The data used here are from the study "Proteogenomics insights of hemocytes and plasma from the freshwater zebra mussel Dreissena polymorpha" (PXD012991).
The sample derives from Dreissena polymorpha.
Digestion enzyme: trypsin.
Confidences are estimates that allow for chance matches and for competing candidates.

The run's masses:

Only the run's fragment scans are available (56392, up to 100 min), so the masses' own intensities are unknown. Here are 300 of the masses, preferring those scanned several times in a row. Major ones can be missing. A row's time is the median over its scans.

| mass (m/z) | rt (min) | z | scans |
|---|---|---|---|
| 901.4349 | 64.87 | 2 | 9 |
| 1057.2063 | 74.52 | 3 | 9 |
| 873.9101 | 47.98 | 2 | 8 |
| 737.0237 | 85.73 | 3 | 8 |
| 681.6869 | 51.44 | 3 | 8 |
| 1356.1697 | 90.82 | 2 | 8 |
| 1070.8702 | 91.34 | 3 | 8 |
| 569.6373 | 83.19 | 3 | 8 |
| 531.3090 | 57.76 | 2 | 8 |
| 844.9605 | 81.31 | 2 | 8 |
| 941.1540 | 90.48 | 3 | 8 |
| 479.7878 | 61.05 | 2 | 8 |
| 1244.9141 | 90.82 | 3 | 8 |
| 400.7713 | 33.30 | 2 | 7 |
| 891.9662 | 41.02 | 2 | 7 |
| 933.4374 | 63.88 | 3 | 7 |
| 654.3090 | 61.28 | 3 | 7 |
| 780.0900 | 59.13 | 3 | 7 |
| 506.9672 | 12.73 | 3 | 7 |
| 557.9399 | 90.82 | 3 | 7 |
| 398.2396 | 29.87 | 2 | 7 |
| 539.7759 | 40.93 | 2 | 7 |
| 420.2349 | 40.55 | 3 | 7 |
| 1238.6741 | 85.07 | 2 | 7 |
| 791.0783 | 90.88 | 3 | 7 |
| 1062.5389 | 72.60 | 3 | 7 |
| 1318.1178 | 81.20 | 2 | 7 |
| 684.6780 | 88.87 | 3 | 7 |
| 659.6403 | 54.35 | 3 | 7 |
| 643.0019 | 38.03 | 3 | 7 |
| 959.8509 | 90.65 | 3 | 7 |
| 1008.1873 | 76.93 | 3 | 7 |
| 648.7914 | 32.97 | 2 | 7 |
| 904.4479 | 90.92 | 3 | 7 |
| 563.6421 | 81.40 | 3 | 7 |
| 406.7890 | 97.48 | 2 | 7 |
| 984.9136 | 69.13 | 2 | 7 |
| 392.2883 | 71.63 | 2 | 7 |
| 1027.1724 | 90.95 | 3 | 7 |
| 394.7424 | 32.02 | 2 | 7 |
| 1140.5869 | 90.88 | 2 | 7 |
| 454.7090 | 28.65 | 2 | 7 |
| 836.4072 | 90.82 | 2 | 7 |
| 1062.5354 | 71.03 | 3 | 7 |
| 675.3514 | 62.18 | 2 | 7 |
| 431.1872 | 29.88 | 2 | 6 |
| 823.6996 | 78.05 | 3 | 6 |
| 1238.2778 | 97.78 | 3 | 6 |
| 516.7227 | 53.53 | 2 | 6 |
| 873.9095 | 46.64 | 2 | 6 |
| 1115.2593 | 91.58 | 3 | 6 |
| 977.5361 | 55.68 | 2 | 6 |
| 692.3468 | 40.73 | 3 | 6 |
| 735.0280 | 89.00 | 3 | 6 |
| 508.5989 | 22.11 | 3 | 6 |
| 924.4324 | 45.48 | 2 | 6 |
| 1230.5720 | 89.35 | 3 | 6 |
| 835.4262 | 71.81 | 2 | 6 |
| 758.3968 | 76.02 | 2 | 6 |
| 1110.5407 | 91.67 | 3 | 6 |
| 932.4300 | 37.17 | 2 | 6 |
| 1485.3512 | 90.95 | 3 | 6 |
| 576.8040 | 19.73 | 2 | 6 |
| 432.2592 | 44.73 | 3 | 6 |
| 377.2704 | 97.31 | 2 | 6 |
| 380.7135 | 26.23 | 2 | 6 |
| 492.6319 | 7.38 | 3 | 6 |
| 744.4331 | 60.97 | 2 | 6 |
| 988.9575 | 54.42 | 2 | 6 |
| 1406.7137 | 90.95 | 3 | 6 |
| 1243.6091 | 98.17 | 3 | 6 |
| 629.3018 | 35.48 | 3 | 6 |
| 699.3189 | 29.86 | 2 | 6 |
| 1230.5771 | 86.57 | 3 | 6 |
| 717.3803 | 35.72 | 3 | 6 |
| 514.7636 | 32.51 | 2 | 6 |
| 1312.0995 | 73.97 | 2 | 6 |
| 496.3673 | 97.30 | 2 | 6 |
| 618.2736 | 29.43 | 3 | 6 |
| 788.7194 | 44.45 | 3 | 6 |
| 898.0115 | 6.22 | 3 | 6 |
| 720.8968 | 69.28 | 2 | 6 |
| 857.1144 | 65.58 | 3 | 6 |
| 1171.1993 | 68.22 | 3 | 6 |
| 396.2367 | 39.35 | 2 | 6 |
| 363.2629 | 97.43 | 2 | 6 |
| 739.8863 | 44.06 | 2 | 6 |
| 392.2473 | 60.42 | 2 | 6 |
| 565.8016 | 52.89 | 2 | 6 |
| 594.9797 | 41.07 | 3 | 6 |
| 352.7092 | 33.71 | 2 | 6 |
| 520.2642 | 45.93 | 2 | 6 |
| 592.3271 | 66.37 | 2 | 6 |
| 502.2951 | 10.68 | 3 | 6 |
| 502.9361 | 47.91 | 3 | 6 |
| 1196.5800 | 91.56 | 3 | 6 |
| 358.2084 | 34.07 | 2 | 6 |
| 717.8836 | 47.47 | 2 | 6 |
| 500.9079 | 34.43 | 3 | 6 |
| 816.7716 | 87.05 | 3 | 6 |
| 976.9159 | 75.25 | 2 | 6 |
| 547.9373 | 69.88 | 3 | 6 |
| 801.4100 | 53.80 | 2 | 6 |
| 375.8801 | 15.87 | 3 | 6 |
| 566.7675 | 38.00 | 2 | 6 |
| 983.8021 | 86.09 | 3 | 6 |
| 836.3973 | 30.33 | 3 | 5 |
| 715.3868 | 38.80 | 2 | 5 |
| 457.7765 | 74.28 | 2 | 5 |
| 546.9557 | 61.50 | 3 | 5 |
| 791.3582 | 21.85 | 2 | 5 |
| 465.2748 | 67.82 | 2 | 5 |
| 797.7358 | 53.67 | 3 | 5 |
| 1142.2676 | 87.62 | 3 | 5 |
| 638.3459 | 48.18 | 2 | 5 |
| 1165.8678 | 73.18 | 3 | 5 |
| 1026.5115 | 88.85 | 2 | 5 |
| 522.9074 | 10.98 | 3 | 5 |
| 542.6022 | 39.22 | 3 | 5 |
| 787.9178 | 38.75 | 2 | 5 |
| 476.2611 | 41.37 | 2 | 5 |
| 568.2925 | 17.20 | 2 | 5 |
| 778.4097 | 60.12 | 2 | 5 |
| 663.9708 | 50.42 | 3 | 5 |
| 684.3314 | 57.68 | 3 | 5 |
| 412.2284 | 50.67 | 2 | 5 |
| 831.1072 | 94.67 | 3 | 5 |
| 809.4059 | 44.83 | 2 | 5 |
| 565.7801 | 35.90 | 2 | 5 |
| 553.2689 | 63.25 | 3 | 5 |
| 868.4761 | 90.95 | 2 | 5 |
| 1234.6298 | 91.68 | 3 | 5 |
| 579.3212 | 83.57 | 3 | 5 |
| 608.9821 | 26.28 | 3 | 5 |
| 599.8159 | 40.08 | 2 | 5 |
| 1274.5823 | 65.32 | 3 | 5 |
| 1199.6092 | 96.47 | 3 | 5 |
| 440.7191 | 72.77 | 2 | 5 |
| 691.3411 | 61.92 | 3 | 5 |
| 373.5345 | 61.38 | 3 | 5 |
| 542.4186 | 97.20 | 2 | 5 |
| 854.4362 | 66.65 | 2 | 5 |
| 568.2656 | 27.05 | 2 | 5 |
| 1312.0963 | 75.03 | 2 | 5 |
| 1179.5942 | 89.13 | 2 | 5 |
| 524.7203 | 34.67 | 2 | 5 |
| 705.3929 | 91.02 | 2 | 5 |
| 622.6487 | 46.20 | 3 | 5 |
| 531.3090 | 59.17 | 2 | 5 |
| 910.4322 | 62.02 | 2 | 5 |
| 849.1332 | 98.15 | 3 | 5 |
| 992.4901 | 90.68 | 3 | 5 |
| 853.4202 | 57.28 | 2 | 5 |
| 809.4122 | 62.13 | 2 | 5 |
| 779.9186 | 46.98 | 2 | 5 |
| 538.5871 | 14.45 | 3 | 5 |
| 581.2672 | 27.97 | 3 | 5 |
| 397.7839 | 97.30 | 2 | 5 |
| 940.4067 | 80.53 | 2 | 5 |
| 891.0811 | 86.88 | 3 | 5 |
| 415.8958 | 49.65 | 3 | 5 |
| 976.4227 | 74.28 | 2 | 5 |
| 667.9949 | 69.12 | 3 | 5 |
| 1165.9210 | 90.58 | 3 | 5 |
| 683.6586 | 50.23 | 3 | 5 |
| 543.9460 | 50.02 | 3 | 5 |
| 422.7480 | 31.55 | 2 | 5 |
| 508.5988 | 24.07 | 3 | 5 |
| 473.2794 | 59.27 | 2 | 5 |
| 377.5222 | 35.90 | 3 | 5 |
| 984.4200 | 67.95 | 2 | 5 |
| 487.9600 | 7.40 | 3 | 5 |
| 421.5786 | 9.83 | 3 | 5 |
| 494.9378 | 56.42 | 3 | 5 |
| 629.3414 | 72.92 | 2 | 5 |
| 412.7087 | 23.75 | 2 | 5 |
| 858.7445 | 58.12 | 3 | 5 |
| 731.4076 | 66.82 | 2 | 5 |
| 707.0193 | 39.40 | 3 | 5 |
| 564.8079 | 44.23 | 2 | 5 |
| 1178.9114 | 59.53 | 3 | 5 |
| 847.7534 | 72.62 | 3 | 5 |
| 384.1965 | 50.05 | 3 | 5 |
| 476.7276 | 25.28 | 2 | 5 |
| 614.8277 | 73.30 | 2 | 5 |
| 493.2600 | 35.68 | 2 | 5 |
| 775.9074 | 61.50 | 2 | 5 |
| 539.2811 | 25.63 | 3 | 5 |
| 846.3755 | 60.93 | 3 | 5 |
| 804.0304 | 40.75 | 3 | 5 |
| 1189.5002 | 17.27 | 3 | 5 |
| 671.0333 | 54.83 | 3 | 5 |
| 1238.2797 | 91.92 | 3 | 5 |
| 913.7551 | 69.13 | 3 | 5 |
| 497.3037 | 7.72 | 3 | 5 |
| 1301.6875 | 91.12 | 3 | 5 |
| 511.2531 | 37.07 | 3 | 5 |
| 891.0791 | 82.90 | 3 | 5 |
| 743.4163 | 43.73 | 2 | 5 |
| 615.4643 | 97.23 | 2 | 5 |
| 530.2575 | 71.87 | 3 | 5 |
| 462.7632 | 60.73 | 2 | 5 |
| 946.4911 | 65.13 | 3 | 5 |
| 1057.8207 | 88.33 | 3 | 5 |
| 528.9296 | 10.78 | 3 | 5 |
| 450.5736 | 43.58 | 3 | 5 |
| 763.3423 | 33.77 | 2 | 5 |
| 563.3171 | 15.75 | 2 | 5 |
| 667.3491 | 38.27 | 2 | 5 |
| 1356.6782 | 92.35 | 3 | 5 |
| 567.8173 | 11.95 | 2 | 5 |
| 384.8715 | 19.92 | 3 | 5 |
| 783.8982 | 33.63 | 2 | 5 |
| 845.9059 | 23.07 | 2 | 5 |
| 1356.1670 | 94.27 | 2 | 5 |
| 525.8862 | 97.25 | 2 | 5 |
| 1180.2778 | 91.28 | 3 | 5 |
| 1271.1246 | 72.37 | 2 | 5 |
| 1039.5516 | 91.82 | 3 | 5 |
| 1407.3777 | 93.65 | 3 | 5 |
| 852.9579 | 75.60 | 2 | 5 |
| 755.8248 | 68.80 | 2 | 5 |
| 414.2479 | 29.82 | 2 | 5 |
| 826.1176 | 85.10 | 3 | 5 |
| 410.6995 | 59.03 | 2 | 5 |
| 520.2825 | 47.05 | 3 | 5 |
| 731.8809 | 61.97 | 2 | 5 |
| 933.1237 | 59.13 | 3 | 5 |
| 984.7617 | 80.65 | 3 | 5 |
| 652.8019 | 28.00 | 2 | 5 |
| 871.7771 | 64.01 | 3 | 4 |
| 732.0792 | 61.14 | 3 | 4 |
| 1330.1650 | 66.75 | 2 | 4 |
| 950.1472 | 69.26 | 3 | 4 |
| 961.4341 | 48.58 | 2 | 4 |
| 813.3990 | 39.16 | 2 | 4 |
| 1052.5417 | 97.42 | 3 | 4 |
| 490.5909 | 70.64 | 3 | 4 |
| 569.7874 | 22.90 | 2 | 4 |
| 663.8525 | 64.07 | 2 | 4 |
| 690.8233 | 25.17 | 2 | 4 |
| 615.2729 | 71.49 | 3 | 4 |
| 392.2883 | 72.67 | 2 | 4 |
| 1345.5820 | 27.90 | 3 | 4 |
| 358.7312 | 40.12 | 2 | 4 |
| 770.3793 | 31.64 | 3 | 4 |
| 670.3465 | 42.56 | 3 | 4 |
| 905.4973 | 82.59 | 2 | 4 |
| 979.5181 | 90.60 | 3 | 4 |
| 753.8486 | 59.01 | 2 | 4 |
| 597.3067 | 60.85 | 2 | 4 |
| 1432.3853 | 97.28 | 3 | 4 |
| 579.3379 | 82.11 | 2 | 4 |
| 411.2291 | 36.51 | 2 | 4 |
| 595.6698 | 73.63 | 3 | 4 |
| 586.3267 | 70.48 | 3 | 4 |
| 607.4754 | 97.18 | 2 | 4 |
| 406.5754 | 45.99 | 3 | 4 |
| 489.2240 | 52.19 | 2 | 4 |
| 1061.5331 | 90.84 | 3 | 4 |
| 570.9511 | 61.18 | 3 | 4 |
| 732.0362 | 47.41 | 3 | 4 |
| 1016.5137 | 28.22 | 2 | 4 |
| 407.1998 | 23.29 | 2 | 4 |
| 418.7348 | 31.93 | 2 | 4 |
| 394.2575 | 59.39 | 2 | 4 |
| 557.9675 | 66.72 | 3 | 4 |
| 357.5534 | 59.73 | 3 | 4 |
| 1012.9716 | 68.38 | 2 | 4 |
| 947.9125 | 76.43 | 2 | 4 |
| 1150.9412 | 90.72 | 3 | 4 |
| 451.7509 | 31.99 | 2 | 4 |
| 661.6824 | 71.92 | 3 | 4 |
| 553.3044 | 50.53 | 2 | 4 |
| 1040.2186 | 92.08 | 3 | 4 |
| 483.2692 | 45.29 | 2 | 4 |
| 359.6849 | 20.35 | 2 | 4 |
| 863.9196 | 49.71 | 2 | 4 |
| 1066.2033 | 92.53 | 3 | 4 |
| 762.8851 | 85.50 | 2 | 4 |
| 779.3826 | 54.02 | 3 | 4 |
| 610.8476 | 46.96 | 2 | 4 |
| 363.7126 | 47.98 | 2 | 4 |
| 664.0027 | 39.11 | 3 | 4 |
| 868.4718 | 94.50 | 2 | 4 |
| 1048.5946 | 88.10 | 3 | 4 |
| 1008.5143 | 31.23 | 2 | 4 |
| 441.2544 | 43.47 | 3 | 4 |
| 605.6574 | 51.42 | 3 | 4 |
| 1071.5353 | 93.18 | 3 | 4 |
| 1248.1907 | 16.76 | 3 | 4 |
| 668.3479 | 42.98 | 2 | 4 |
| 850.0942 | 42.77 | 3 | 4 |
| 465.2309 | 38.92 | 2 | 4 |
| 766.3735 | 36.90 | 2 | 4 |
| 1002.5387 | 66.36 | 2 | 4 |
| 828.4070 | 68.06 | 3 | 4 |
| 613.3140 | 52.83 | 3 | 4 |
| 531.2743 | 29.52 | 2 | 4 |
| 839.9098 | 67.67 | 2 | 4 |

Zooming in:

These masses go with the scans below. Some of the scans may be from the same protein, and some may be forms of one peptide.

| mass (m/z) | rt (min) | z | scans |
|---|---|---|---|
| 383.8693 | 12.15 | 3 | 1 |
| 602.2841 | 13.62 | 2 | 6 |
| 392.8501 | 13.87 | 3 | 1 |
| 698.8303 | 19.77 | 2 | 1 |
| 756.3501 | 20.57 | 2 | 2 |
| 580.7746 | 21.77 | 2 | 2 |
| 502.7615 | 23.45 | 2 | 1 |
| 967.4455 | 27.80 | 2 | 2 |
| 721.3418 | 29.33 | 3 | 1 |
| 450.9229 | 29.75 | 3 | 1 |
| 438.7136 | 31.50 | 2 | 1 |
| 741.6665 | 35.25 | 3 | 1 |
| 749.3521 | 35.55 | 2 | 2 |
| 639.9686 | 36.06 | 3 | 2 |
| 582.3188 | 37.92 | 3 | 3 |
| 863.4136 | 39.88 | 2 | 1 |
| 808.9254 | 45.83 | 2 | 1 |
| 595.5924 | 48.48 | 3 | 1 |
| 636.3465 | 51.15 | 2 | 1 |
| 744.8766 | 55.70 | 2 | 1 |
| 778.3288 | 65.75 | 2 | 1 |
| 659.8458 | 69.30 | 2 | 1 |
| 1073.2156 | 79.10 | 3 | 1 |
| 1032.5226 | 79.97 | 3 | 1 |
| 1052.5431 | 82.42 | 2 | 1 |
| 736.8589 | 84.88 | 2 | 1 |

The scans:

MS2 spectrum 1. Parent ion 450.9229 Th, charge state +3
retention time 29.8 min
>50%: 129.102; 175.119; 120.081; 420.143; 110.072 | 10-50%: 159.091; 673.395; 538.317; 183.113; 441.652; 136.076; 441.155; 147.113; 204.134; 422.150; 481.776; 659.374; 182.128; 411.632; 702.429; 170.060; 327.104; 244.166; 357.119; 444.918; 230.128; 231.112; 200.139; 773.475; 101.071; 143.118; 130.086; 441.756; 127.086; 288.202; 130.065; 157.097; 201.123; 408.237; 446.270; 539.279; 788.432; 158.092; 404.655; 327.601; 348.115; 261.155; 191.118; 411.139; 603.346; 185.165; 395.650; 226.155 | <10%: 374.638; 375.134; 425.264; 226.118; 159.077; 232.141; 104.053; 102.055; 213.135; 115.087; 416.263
Possible peptides:
  QFLFRPHHIR 0.99
Protein: Ubiquitin-activating enzyme E1 C-terminal domain-containing protein (DPMN_103395, A0A9D4H8D5)
Fragment ions:
mz,ion
101.071,a1
110.072,Imm-H
120.081,Imm-F
158.092,y1-NH3
175.119,y1
213.135,y3++
288.202,y2
408.237,y6++
425.264,y3
444.918,precursor-H2O+++
481.776,y7++
538.317,y8++
603.346,y9-NH3++
659.374,y5

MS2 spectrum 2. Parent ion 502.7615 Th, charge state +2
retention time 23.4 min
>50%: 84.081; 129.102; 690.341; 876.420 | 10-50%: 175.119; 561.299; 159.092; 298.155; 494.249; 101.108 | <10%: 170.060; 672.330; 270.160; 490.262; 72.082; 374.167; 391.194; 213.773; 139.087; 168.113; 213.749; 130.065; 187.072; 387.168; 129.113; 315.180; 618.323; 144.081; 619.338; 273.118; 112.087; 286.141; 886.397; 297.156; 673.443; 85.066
Possible peptides:
  KWEAVTDR 0.99
Protein: HMG box domain-containing protein (DPMN_112028, A0A9D4QPJ6)
Fragment ions:
mz,ion
72.082,Imm-V
84.081,Imm-K-NH3
101.108,a1
112.087,Imm-R-NH3
129.113,Imm-R
159.092,Imm-W
175.119,y1
273.118,y2-NH3
298.155,b2-NH3
315.180,b2
374.167,y3-NH3
387.168,int(WEA)
391.194,y3
490.262,y4
494.249,precursor-NH3++
561.299,y5
672.330,y6-H2O
690.341,y6
876.420,y7

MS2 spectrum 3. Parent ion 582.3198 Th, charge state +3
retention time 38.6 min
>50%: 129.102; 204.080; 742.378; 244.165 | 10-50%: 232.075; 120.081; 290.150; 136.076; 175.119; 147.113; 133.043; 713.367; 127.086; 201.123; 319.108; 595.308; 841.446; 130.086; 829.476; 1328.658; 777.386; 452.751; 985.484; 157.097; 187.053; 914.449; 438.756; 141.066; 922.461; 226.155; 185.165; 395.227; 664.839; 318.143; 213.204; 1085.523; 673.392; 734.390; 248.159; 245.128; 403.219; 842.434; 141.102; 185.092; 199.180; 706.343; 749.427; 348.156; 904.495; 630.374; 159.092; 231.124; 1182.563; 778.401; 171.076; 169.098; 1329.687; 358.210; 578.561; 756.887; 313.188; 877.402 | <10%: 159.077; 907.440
Possible peptides:
  KKHPAENVVFAEFTK 0.99
Protein: HMG box domain-containing protein (DPMN_112028, A0A9D4QPJ6)
Fragment ions:
mz,ion
120.081,Imm-F
129.102,b2++
130.086,y1-NH3
147.113,y1
248.159,y2
313.188,int(NVV)
348.156,int(FAE)
395.227,y3
403.219,b7++
452.751,b8++
595.308,y5
742.378,y6
841.446,y7
904.495,b8

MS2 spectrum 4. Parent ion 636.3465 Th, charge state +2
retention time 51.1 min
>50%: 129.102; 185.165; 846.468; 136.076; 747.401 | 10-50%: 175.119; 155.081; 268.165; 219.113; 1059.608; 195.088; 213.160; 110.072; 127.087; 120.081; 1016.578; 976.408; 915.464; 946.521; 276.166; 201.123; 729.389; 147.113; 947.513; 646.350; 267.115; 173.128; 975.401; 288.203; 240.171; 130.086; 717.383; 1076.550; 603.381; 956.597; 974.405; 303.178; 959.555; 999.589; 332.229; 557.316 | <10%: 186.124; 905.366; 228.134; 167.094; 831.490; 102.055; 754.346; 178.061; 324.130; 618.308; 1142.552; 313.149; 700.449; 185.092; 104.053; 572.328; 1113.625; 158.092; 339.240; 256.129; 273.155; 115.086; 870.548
Possible peptides:
  ASPGLVTTLEQR 0.90
Protein: Ubiquitin-activating enzyme E1 C-terminal domain-containing protein (DPMN_103395, A0A9D4H8D5)
Fragment ions:
mz,ion
102.055,Imm-E
158.092,y1-NH3
175.119,y1
228.134,a3
256.129,b3
268.165,int(PGL)
303.178,y2
313.149,b4
557.316,y10++
646.350,y5
729.389,y6-H2O
747.401,y6
846.468,y7
959.555,y8
1016.578,y9
1113.625,y10

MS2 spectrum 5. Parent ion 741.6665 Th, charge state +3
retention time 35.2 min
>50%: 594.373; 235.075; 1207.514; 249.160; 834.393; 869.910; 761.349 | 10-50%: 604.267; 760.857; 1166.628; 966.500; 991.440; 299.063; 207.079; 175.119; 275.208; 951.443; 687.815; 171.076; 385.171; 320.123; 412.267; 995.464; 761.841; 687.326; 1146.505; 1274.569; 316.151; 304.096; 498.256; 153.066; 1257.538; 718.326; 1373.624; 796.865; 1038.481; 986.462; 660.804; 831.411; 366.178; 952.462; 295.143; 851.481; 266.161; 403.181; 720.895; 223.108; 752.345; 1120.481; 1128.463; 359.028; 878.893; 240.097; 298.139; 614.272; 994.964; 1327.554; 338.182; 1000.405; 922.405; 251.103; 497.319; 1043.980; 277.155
Possible peptides:
  M[Oxidation]SSYAFFVQC[Carbamidomethyl]C[Carbamidomethyl]REEHKK 0.99
Protein: HMG box domain-containing protein (DPMN_112028, A0A9D4QPJ6)
Fragment ions:
mz,ion
171.076,b2-CH4SO
207.079,a2
235.075,b2
275.208,y2
304.096,b3-H2O
412.267,y3
687.326,y10++
752.345,y11-NH3++
760.857,y11++
834.393,y12++
869.910,y13++
951.443,y14++
994.964,y15++
1038.481,y16++
1146.505,y8
1257.538,y9-NH3
1274.569,y9

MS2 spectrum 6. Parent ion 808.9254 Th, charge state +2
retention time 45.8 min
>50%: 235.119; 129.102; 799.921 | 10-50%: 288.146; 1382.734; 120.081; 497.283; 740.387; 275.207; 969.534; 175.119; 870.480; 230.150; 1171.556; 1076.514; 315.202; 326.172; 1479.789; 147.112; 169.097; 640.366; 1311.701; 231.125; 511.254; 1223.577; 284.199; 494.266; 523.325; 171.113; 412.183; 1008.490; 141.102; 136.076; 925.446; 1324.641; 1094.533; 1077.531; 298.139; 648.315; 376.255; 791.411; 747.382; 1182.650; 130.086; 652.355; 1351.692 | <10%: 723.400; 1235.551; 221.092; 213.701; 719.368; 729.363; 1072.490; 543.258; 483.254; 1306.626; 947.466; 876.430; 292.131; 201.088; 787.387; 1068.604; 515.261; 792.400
Possible peptides:
  HPAENVVFAEFTKK 0.99
Protein: HMG box domain-containing protein (DPMN_112028, A0A9D4QPJ6)
Fragment ions:
mz,ion
120.081,Imm-F
129.102,y1-H2O
130.086,y1-NH3
141.102,int(PA-CO)
147.112,y1
169.097,int(PA)
201.088,int(AE)
230.150,int(TK)
235.119,b2
275.207,y2
288.146,b3-H2O
298.139,int(PAE)
376.255,y3
412.183,int(PAEN)
483.254,b9++
511.254,int(PAENV)
523.325,y4
648.315,b6
652.355,y5
723.400,y6
729.363,b7-H2O
740.387,y13++
747.382,b7
799.921,precursor-H2O++
870.480,y7
876.430,b8-H2O
947.466,b9-H2O
969.534,y8
1068.604,y9
1076.514,b10-H2O
1094.533,b10
1182.650,y10
1223.577,b11-H2O
1311.701,y11
1324.641,b12-H2O
1382.734,y12
1479.789,y13
Likely co-fragmented peptide: VALVYGQM[Oxidation]NEPPGAR [z=2] - b2 171.113, y1 175.119, b3 284.199, y5 497.283, y10 1072.490, y11 1235.551

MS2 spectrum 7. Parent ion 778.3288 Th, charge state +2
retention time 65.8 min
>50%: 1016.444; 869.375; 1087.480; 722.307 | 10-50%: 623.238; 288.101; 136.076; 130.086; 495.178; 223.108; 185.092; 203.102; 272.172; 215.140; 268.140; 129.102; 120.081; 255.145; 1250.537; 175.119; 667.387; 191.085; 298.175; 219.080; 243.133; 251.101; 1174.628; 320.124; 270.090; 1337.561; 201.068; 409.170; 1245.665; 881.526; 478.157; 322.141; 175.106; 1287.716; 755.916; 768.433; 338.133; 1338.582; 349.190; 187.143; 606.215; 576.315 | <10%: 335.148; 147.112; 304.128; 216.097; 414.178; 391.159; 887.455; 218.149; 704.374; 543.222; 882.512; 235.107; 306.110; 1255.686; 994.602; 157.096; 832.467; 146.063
Possible peptides:
  MSSYAFFVQC[Carbamidomethyl]C[Carbamidomethyl]R 0.99
Protein: HMG box domain-containing protein (DPMN_112028, A0A9D4QPJ6)
Fragment ions:
mz,ion
120.081,Imm-F
136.076,Imm-Y
175.119,y1
191.085,a2
201.068,b2-H2O
219.080,b2
223.108,int(SY-CO)
235.107,int(YA)
251.101,int(SY)
288.101,b3-H2O
304.128,int(SYA-H2O)
306.110,b3
320.124,int(SSY-H2O)
322.141,int(SYA)
335.148,y2
338.133,int(SSY)
409.170,int(SSYA)
478.157,y3-NH3
495.178,y3
606.215,y4-NH3
623.238,y4
722.307,y5
869.375,y6
1016.444,y7
1087.480,y8
1250.537,y9
1337.561,y10
Likely co-fragmented peptide: TTLEAENTDLANDLKQVQMAK [z=3] - y1 147.112, b2 203.102, y2 218.149, y3 349.190, y5 576.315, y6 704.374, y7 832.467, y10 1174.628, y11 1245.665

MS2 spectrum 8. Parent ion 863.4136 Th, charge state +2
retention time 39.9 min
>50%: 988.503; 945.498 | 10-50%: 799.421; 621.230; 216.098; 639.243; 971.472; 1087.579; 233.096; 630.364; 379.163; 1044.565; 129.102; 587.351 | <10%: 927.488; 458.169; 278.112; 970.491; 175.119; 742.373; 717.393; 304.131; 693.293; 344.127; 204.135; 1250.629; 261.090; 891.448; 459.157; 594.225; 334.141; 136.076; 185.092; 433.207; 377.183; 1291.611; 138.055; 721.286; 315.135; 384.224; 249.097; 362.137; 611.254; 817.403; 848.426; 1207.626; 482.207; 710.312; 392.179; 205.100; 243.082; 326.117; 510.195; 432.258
Possible peptides:
  EMTNYVPSSSPTGK[Carbamyl]GK 0.90
Protein: HMG box domain-containing protein (DPMN_112028, A0A9D4QPJ6)
Fragment ions:
mz,ion
129.102,y1-H2O
136.076,Imm-Y
185.092,int(PS)
204.135,y2
216.098,int(TN)
233.096,a2
243.082,b2-H2O
261.090,b2
278.112,int(NY)
334.141,a3
344.127,b3-H2O
362.137,b3
377.183,int(NYV)
379.163,int(TNY)
432.258,y4
458.169,b4-H2O
459.157,b4-NH3
621.230,b5-H2O
630.364,y6
639.243,b5
717.393,y7
721.286,b6-NH3
891.448,y9
970.491,y10-H2O
971.472,y10-NH3
988.503,y10
1087.579,y11
1250.629,y12

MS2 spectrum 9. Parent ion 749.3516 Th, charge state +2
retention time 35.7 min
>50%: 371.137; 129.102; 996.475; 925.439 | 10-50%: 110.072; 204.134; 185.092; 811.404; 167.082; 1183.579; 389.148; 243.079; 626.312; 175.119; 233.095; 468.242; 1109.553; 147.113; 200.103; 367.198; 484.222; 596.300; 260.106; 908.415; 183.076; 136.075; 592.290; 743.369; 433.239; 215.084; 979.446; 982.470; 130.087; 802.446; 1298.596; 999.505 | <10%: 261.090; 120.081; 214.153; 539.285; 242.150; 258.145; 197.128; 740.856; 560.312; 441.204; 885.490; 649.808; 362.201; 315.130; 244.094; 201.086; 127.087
Possible peptides:
  EMQLANGQSATYGK 0.99
Protein: Uncharacterized protein (DPMN_167206, A0A9D4EYD0)
Fragment ions:
mz,ion
129.102,y1-H2O
130.087,y1-NH3
136.075,Imm-Y
147.113,y1
204.134,y2
214.153,int(QL-CO)
233.095,a2
242.150,int(QL)
243.079,b2-H2O
260.106,int(MQ)
261.090,b2
367.198,y3
371.137,b3-H2O
389.148,b3
468.242,y4
484.222,b4-H2O
539.285,y5
626.312,y6
811.404,y8
908.415,y9-NH3
925.439,y9
979.446,y10-NH3
996.475,y10
1109.553,y11
Likely co-fragmented peptide: AQDPSQQFYASQK [z=2] - b2 200.103, b3 315.130, y3 362.201, y4 433.239, y5 596.300, y6 743.369, y10 1183.579, y11 1298.596

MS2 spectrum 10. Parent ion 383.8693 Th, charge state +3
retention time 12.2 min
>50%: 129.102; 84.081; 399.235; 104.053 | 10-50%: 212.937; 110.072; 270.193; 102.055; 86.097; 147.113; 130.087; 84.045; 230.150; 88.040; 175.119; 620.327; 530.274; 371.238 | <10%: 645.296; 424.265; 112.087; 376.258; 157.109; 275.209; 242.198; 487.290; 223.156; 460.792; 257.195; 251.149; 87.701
Possible peptides:
  RIEMDETKK 0.99
Protein: Ubiquitin-activating enzyme E1 C-terminal domain-containing protein (DPMN_103395, A0A9D4H8D5)
Fragment ions:
mz,ion
84.045,Imm-E-H2O
84.081,Imm-K-NH3
86.097,Imm-L/I
88.040,Imm-D
102.055,Imm-E
104.053,Imm-M
112.087,Imm-R-NH3
129.102,y1-H2O
130.087,y1-NH3
147.113,y1
230.150,int(TK)
242.198,a2
270.193,b2
275.209,y2
371.238,a3
376.258,y3
399.235,b3
487.290,y4-H2O
530.274,b4
620.327,y5
645.296,b5

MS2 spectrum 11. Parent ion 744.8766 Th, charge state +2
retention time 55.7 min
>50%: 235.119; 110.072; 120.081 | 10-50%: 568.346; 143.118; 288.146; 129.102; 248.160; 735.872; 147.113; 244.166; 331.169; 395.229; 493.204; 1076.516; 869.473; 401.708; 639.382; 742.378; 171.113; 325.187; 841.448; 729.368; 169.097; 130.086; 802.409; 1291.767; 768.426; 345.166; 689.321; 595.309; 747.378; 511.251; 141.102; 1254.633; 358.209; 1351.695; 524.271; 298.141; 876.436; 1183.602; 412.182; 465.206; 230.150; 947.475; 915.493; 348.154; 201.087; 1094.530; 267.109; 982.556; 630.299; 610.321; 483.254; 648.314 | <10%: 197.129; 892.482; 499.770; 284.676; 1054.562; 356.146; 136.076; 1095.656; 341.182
Relative to scan 6, this peptide measures about 128.10 Da lighter. The peaks in common include that scan's b2, b6, b7, b10 and y1. Shifted by that mass: that scan's y3 to 248.160 (y2 here), y4 to 395.229 (y3 here), y6 to 595.309 (y5 here), y7 to 742.378 (y6 here), y8 to 841.448 (y7 here).
Possible peptides:
  HPAENVVFAEFTK 0.99
Protein: HMG box domain-containing protein (DPMN_112028, A0A9D4QPJ6)
Fragment ions:
mz,ion
110.072,Imm-H
120.081,Imm-F
129.102,y1-H2O
130.086,y1-NH3
141.102,int(PA-CO)
147.113,y1
169.097,int(PA)
201.087,int(AE)
230.150,y2-H2O
235.119,b2
248.160,y2
288.146,b3-H2O
298.141,int(PAE)
348.154,int(FAE)
395.229,y3
412.182,int(PAEN)
511.251,int(PAENV)
524.271,y4
595.309,y5
610.321,int(PAENVV)
630.299,b6-H2O
648.314,b6
729.368,b7-H2O
735.872,precursor-H2O++
742.378,y6
747.378,b7
841.448,y7
876.436,b8-H2O
947.475,b9-H2O
1054.562,y9
1076.516,b10-H2O
1094.530,b10
1183.602,y10
1254.633,y11
1351.695,y12

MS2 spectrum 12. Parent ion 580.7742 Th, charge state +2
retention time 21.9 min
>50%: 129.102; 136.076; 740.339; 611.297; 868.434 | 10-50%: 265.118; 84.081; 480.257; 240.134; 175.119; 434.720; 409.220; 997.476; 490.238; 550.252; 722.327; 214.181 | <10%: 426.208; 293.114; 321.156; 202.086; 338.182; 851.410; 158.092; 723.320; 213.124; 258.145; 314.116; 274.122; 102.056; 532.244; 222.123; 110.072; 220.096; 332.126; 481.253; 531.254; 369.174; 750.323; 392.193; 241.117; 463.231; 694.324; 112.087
Possible peptides:
  YEKEMAAYR 0.99
Protein: HMG box domain-containing protein (DPMN_112028, A0A9D4QPJ6)
Fragment ions:
mz,ion
84.081,Imm-K-NH3
102.056,Imm-E
112.087,Imm-R-NH3
136.076,Imm-Y
158.092,y1-NH3
175.119,y1
240.134,int(EK-H2O)
258.145,int(EK)
265.118,a2
274.122,int(MAA)
293.114,b2
314.116,int(EMA-H2O)
321.156,y2-NH3
332.126,int(EMA)
338.182,y2
392.193,y3-NH3
409.220,y3
426.208,y7-NH3++
434.720,y7++
463.231,y4-NH3
480.257,y4
490.238,y8-H2O++
532.244,b4-H2O
550.252,b4
611.297,y5
722.327,y6-H2O
740.339,y6
851.410,y7-NH3
868.434,y7
997.476,y8

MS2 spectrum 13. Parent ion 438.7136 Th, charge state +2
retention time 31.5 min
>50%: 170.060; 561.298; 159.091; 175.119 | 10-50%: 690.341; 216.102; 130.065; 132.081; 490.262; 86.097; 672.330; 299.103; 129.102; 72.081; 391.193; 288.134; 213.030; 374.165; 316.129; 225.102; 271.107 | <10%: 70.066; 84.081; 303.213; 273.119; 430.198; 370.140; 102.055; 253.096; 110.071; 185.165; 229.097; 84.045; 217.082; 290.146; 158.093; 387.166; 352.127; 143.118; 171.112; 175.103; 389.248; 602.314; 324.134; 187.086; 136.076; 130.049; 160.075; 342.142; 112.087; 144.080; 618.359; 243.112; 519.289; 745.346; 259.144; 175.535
Compared with scan 2, this peptide measures about 128.10 Da lighter. The peaks in common include that scan's y1, y3, y4, y5 and y6.
Possible peptides:
  WEAVTDR 0.99
Protein: HMG box domain-containing protein (DPMN_112028, A0A9D4QPJ6)
Fragment ions:
mz,ion
72.081,Imm-V
84.045,Imm-E-H2O
102.055,Imm-E
112.087,Imm-R-NH3
143.118,int(AV-CO)
158.093,y1-NH3
159.091,Imm-W
171.112,int(AV)
175.119,y1
217.082,int(TD)
273.119,y2-NH3
288.134,a2
290.146,y2
316.129,b2
374.165,y3-NH3
387.166,b3
391.193,y3
430.198,precursor-NH3++
490.262,y4
561.298,y5
672.330,y6-H2O
690.341,y6

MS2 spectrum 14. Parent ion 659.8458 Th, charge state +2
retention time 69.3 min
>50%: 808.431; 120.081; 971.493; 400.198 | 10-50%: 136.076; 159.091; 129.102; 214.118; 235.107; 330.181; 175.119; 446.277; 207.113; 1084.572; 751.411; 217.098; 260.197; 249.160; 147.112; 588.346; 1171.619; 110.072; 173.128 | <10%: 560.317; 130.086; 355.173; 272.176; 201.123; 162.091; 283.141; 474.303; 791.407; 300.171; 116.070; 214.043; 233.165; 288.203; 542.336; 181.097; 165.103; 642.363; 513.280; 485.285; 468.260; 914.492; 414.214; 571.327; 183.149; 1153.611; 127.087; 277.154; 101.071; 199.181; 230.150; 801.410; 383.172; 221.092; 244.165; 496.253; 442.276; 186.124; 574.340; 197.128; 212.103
Possible peptides:
  FSLYGYNSVIR 0.99
Protein: Uncharacterized protein (DPMN_167206, A0A9D4EYD0)
Fragment ions:
mz,ion
120.081,Imm-F
136.076,Imm-Y
173.128,int(SL-CO)
175.119,y1
201.123,int(SL)
207.113,a2
217.098,b2-H2O
221.092,int(YG)
235.107,b2
249.160,int(LY-CO)
277.154,int(LY)
288.203,y2
330.181,b3-H2O
474.303,y4
588.346,y5
751.411,y6
791.407,y7-NH3
808.431,y7
971.493,y8
1084.572,y9
1171.619,y10

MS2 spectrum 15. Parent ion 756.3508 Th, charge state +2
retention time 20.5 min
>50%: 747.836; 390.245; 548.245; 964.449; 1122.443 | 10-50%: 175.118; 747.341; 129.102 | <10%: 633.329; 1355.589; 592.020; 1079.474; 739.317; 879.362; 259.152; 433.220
Possible peptides:
  RFEDMAEQDKSR 0.99
Protein: HMG box domain-containing protein (DPMN_112028, A0A9D4QPJ6)
Fragment ions:
mz,ion
175.118,y1
390.245,y3
433.220,b3
548.245,b4
633.329,y5
747.341,precursor-H2O++
747.836,precursor-NH3++
879.362,b7
964.449,y8
1079.474,y9
1122.443,b9
1355.589,y11

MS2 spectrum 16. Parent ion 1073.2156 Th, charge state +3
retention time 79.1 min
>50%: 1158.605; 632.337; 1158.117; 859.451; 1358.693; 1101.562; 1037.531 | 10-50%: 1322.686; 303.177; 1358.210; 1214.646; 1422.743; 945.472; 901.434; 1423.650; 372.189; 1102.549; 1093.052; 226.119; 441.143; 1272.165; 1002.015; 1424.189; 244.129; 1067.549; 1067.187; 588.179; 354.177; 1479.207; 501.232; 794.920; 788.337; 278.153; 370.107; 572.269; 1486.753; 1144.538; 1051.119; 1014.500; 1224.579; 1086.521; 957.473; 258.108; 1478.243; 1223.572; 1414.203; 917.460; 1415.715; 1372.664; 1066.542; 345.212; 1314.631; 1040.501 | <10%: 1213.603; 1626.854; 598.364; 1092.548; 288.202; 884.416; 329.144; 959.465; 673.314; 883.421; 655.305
Possible peptides:
  DKQEATDIIQALGDEGVYLVRPGDTVEQR picked at isotope +2 0.99
Protein: Uncharacterized protein (DPMN_167206, A0A9D4EYD0)
Fragment ions:
mz,ion
226.119,b2-H2O
244.129,b2
258.108,int(QE)
303.177,y2
329.144,int(QEA)
354.177,b3-H2O
372.189,b3
501.232,b4
572.269,b5
632.337,y5
655.305,b6-H2O
673.314,b6
788.337,b7
794.920,y14++
859.451,y15++
883.421,b8-H2O
884.416,b8-NH3
901.434,b8
945.472,y17++
1002.015,y18++
1014.500,b9
1037.531,y19++
1040.501,y9-NH3
1066.542,precursor-H2O+++
1092.548,y20-H2O++
1093.052,y20-NH3++
1101.562,y20++
1158.117,b21++
1213.603,b11
1214.646,y22++
1272.165,y23++
1322.686,y24++
1358.210,y25++
1414.203,y26-NH3++
1415.715,y12-NH3
1422.743,y26++
1478.243,y27-NH3++
1486.753,y27++

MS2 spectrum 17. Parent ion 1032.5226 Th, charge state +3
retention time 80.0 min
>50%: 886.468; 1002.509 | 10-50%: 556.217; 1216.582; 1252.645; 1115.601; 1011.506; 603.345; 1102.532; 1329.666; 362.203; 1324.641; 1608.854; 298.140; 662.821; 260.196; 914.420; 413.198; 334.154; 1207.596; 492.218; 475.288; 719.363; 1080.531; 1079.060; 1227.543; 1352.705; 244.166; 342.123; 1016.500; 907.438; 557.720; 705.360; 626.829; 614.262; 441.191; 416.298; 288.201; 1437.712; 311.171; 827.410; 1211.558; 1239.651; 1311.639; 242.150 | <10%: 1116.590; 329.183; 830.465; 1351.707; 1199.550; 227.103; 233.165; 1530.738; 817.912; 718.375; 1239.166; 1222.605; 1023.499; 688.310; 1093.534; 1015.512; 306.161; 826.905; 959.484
Possible peptides:
  FWEAHKDPEAIIQSLLNSEPADGAIGTGK picked at isotope +1 0.99
Protein: Ubiquitin-activating enzyme E1 C-terminal domain-containing protein (DPMN_103395, A0A9D4H8D5)
Fragment ions:
mz,ion
242.150,int(GAI)
298.140,int(PEA)
306.161,a2
311.171,int(IQS-H2O)
329.183,int(IQS)
334.154,b2
362.203,y4
475.288,y5
603.345,y7
662.821,b11++
718.375,y8
719.363,b12++
817.912,b14-H2O++
826.905,b14++
827.410,b14++ M+1
886.468,y10
914.420,b7
1015.512,y11
1102.532,y12
1199.550,y13-NH3
1211.558,b10
1216.582,y13
1311.639,y14-H2O
1324.641,b11
1329.666,y14
1437.712,b12

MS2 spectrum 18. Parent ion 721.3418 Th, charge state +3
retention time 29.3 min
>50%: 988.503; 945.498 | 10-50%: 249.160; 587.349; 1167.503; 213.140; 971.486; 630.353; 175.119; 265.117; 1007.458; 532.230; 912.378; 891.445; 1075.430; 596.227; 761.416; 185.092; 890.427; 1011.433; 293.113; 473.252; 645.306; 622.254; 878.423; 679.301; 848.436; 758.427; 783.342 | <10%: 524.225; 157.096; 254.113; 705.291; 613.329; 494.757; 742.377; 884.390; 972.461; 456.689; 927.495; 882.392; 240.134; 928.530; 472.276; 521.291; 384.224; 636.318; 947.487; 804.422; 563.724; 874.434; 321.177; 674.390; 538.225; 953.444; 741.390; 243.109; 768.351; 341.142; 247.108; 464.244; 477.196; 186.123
Possible peptides:
  YEKEM[Oxidation]TNYVPSSSPTGK[Carbamyl]GK 0.35
  something unlisted 0.65
Protein: HMG box domain-containing protein (DPMN_112028, A0A9D4QPJ6), if the peptide is right
Fragment ions:
mz,ion
186.123,y2-H2O
265.117,a2
293.113,b2
456.689,b7++
494.757,y10++
532.230,b4-H2O
538.225,b8++
613.329,y6-NH3
630.353,y6
804.422,y8
874.434,y9-NH3
891.445,y9
912.378,b7
971.486,y10-NH3
988.503,y10
1011.433,b8-CH4SO
1075.430,b8

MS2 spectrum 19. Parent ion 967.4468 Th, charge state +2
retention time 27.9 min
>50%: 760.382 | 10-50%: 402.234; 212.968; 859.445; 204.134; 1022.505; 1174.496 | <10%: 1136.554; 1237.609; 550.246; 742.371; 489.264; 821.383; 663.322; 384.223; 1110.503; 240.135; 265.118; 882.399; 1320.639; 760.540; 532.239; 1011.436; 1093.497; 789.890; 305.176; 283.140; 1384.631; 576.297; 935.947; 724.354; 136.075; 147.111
Possible peptides:
  YEKEM[Oxidation]TNYVPSSSPTGK 0.99
Protein: HMG box domain-containing protein (DPMN_112028, A0A9D4QPJ6)
Fragment ions:
mz,ion
136.075,Imm-Y
147.111,y1
204.134,y2
265.118,a2
305.176,y3
384.223,y4-H2O
402.234,y4
489.264,y5
532.239,b4-H2O
550.246,b4
576.297,y6
663.322,y7
742.371,y8-H2O
760.382,y8
821.383,y15++
859.445,y9
1011.436,b8-CH4SO
1022.505,y10
1110.503,b9-CH4SO
1136.554,y11
1174.496,b9
1237.609,y12
1320.639,y13-CH4SO
1384.631,y13

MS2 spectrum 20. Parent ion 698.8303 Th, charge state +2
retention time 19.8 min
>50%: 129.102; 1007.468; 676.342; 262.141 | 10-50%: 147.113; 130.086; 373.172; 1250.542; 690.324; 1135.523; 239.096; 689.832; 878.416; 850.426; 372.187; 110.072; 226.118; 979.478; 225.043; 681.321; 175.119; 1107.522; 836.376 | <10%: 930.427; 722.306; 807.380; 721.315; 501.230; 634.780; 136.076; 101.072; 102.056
Possible peptides:
  KRFEDMAEQDK 0.99
Protein: HMG box domain-containing protein (DPMN_112028, A0A9D4QPJ6)
Fragment ions:
mz,ion
101.072,Imm-Q
102.056,Imm-E
129.102,y1-H2O
130.086,y1-NH3
147.113,y1
262.141,y2
372.187,y3-H2O
373.172,y3-NH3
501.230,y4-H2O
634.780,y10++
676.342,b5
689.832,precursor-H2O++
690.324,precursor-NH3++
721.315,y6
807.380,b6
850.426,a7
878.416,b7
1007.468,b8
1107.522,a9
1135.523,b9
1250.542,b10

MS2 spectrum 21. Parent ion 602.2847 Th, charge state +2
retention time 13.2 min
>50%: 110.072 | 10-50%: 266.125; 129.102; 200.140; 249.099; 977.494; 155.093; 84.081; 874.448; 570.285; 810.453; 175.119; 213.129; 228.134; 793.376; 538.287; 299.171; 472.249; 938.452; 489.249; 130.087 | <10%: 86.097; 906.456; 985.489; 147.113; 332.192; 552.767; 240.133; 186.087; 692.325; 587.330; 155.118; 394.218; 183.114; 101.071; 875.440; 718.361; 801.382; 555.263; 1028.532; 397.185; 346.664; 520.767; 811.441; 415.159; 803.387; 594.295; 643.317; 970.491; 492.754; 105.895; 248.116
Possible peptides: none found

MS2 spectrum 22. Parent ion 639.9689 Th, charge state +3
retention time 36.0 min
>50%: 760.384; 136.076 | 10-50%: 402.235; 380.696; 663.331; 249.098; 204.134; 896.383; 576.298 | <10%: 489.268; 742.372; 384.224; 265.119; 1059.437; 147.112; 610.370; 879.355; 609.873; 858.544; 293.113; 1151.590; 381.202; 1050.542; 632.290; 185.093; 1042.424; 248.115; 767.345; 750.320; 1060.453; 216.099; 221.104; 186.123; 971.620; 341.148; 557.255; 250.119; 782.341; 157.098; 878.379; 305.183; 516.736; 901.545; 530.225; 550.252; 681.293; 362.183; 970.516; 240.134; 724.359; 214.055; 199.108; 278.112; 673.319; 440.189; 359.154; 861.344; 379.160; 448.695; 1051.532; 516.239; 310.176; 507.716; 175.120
Relative to scan 19, this peptide measures about 15.99 Da lighter. Shared peaks include scan 19's y1, y2, y3, y4, y5, y6, y7 and y8.
Possible peptides:
  YEKEMTNYVPSSSPTGK 0.99
Protein: HMG box domain-containing protein (DPMN_112028, A0A9D4QPJ6)
Fragment ions:
mz,ion
136.076,Imm-Y
147.112,y1
157.098,int(PS-CO)
185.093,int(PS)
186.123,y2-H2O
199.108,int(PT)
204.134,y2
216.099,int(TN)
250.119,int(NY-CO)
265.119,a2
278.112,int(NY)
293.113,b2
305.183,y3
341.148,b5++
359.154,int(PSSS)
379.160,int(TNY)
380.696,y8++
384.224,y4-H2O
402.235,y4
448.695,b7++
489.268,y5
530.225,b8++
550.252,b4
557.255,int(PSSSPT)
576.298,y6
663.331,y7
681.293,b5
742.372,y8-H2O
750.320,b13-NH3++
760.384,y8
782.341,b6
878.379,b7-H2O
879.355,b7-NH3
896.383,b7
1042.424,b8-NH3
1059.437,b8

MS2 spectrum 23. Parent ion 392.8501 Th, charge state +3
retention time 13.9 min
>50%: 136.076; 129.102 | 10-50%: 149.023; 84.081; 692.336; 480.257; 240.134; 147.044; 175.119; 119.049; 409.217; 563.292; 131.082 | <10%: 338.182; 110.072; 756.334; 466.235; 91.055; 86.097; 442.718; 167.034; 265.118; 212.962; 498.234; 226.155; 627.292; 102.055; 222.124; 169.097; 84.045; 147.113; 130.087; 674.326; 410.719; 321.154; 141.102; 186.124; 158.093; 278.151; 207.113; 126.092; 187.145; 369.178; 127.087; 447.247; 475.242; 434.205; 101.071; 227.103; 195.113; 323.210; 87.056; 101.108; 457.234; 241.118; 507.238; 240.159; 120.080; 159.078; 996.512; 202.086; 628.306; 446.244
Relative to scan 12, this peptide measures about 15.99 Da heavier. The peaks in common include that scan's y1, y2, y3 and y4. Moved by the same mass, divided by the ion's charge: that scan's y5 to 627.292, y6 to 756.334, y7++ to 442.718.
Possible peptides:
  YEKEM[Oxidation]AAYR 0.99
Protein: HMG box domain-containing protein (DPMN_112028, A0A9D4QPJ6)
Fragment ions:
mz,ion
84.045,Imm-E-H2O
84.081,Imm-K-NH3
101.108,Imm-K
102.055,Imm-E
136.076,Imm-Y
158.093,y1-NH3
175.119,y1
265.118,a2
321.154,y2-NH3
338.182,y2
409.217,y3
410.719,y7-CH4SO++
434.205,y7-NH3++
442.718,y7++
475.242,y8-CH4SO++
480.257,y4
498.234,y8-H2O++
507.238,y8++
563.292,y5-CH4SO
627.292,y5
692.336,y6-CH4SO
756.334,y6

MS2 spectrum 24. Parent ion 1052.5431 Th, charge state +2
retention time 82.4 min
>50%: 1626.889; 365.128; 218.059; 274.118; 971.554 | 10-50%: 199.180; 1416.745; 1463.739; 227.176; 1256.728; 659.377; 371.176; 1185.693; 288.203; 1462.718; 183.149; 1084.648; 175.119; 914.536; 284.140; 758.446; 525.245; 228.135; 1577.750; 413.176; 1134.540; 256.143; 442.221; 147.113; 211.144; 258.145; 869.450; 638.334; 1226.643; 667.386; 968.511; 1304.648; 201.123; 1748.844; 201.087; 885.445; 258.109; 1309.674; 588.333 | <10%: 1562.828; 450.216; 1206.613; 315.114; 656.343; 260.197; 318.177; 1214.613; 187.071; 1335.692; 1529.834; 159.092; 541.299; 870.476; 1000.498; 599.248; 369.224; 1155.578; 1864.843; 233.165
Possible peptides:
  GC[Carbamidomethyl]FLPLC[Carbamidomethyl]ATLGGVVAQEAIK 0.90
Protein: Ubiquitin-activating enzyme E1 C-terminal domain-containing protein (DPMN_103395, A0A9D4H8D5)
Fragment ions:
mz,ion
147.113,y1
183.149,int(LP-CO)
201.087,int(EA)
211.144,int(LP)
218.059,b2
228.135,int(LGG)
258.109,int(QE)
260.197,y2
365.128,b3
371.176,int(PLC[Carbamidomethyl])
588.333,y5
656.343,int(PLC[Carbamidomethyl]ATL)
659.377,y6
758.446,y7
870.476,y17++
914.536,y9
971.554,y10
1084.648,y11
1185.693,y12
1256.728,y13
1416.745,y14
1529.834,y15
1626.889,y16

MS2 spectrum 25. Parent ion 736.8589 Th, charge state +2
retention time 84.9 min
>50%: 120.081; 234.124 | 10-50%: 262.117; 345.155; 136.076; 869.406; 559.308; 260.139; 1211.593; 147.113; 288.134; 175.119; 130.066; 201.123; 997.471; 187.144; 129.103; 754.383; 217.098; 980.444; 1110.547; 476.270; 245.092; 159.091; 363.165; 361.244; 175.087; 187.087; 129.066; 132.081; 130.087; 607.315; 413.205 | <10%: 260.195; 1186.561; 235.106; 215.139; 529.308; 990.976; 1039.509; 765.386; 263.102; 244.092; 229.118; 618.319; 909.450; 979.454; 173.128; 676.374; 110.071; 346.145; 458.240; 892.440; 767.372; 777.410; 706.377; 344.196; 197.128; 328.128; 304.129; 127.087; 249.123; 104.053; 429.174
Possible peptides:
  NFTLQDFMDTLK 0.99
Protein: Ubiquitin-activating enzyme E1 C-terminal domain-containing protein (DPMN_103395, A0A9D4H8D5)
Fragment ions:
mz,ion
104.053,Imm-M
120.081,Imm-F
129.103,y1-H2O
130.087,y1-NH3
147.113,y1
187.144,int(TL-CO)
197.128,int(TL-H2O)
215.139,int(TL)
234.124,a2
235.106,int(DF-CO)
244.092,int(QD)
245.092,b2-NH3
249.123,int(FT)
260.195,y2
262.117,b2
263.102,int(DF)
345.155,b3-H2O
346.145,b3-NH3
361.244,y3
363.165,b3
458.240,b4-H2O
476.270,y4
607.315,y5
754.383,y6
869.406,y7
979.454,y8-H2O
980.444,y8-NH3
997.471,y8
1110.547,y9
1211.593,y10

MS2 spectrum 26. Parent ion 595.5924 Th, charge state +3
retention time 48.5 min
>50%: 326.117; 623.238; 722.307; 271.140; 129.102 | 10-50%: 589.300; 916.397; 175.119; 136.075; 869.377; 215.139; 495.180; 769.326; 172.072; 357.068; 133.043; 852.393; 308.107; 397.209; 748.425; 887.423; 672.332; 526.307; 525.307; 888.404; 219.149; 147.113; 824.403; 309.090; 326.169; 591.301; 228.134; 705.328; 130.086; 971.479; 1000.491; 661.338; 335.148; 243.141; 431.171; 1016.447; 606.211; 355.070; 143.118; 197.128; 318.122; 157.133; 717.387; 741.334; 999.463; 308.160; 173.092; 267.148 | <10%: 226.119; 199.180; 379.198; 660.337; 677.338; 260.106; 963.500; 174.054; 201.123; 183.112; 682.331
Against scan 7, the neutral mass is about 229.11 Da heavier. The peaks in common include scan 7's y1, y2, y3, y4, y5, y6 and y7.
Possible peptides:
  GRM[Oxidation]SSYAFFVQC[Carbamidomethyl]C[Carbamidomethyl]R 0.99
Protein: HMG box domain-containing protein (DPMN_112028, A0A9D4QPJ6)
Fragment ions:
mz,ion
133.043,Imm-C(cam)
136.075,Imm-Y
175.119,y1
318.122,y2-NH3
335.148,y2
431.171,b4-NH3
495.180,y3
606.211,y4-NH3
623.238,y4
705.328,b7-CH4SO
722.307,y5
741.334,a7
769.326,b7
852.393,b8-CH4SO
869.377,y6
888.404,a8
916.397,b8
999.463,b9-CH4SO
1016.447,y7

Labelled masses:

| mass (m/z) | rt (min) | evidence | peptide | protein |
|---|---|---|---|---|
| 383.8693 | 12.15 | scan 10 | RIEMDETKK | Ubiquitin-activating enzyme E1 C-terminal domain-containing protein (A0A9D4H8D5) |
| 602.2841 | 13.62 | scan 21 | no label | - |
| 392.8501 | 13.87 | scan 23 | YEKEM[Oxidation]AAYR | HMG box domain-containing protein (A0A9D4QPJ6) |
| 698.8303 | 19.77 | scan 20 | KRFEDMAEQDK | HMG box domain-containing protein (A0A9D4QPJ6) |
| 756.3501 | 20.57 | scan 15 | RFEDMAEQDKSR | HMG box domain-containing protein (A0A9D4QPJ6) |
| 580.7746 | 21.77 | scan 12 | YEKEMAAYR | HMG box domain-containing protein (A0A9D4QPJ6) |
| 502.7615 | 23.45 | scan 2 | KWEAVTDR | HMG box domain-containing protein (A0A9D4QPJ6) |
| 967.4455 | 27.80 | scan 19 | YEKEM[Oxidation]TNYVPSSSPTGK | HMG box domain-containing protein (A0A9D4QPJ6) |
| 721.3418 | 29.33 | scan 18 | YEKEM[Oxidation]TNYVPSSSPTGK[Carbamyl]GK (only a guess) | HMG box domain-containing protein (A0A9D4QPJ6), if the peptide is right |
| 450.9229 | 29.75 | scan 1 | QFLFRPHHIR | Ubiquitin-activating enzyme E1 C-terminal domain-containing protein (A0A9D4H8D5) |
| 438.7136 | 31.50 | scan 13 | WEAVTDR | HMG box domain-containing protein (A0A9D4QPJ6) |
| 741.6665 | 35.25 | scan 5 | M[Oxidation]SSYAFFVQC[Carbamidomethyl]C[Carbamidomethyl]REEHKK | HMG box domain-containing protein (A0A9D4QPJ6) |
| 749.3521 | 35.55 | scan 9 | EMQLANGQSATYGK | Uncharacterized protein (A0A9D4EYD0) |
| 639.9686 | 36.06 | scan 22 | YEKEMTNYVPSSSPTGK | HMG box domain-containing protein (A0A9D4QPJ6) |
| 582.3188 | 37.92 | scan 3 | KKHPAENVVFAEFTK | HMG box domain-containing protein (A0A9D4QPJ6) |
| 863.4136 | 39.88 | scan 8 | EMTNYVPSSSPTGK[Carbamyl]GK | HMG box domain-containing protein (A0A9D4QPJ6) |
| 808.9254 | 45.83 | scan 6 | HPAENVVFAEFTKK | HMG box domain-containing protein (A0A9D4QPJ6) |
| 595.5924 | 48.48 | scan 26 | GRM[Oxidation]SSYAFFVQC[Carbamidomethyl]C[Carbamidomethyl]R | HMG box domain-containing protein (A0A9D4QPJ6) |
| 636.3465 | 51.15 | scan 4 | ASPGLVTTLEQR | Ubiquitin-activating enzyme E1 C-terminal domain-containing protein (A0A9D4H8D5) |
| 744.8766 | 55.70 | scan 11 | HPAENVVFAEFTK | HMG box domain-containing protein (A0A9D4QPJ6) |
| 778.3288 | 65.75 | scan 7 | MSSYAFFVQC[Carbamidomethyl]C[Carbamidomethyl]R | HMG box domain-containing protein (A0A9D4QPJ6) |
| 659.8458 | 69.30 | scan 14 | FSLYGYNSVIR | Uncharacterized protein (A0A9D4EYD0) |
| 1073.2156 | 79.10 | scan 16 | DKQEATDIIQALGDEGVYLVRPGDTVEQR picked at isotope +2 | Uncharacterized protein (A0A9D4EYD0) |
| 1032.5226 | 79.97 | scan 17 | FWEAHKDPEAIIQSLLNSEPADGAIGTGK picked at isotope +1 | Ubiquitin-activating enzyme E1 C-terminal domain-containing protein (A0A9D4H8D5) |
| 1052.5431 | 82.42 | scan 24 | GC[Carbamidomethyl]FLPLC[Carbamidomethyl]ATLGGVVAQEAIK | Ubiquitin-activating enzyme E1 C-terminal domain-containing protein (A0A9D4H8D5) |
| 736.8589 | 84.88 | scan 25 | NFTLQDFMDTLK | Ubiquitin-activating enzyme E1 C-terminal domain-containing protein (A0A9D4H8D5) |

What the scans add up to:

- Scans 1, 4, 10, 17, 24 and 25: 6 peptides of Ubiquitin-activating enzyme E1 C-terminal domain-containing protein (DPMN_103395, A0A9D4H8D5). These scans cover residues 190-201, 355-374, 465-474, 616-644, 757-765 and 923-934 of its 1006 residues.
- Scans 2, 3, 5, 6, 7, 8, 11, 12, 13, 15, 19, 20, 22, 23 and 26: 13 peptides of HMG box domain-containing protein (DPMN_112028, A0A9D4QPJ6). These scans cover residues 10-43, 57-88, 134-141 and 155-163 of its 205 residues. Scan 18 may belong here too.
- Scans 9, 14 and 16: 3 peptides of Uncharacterized protein (DPMN_167206, A0A9D4EYD0). These scans cover residues 112-122, 167-180 and 409-437 of its 506 residues.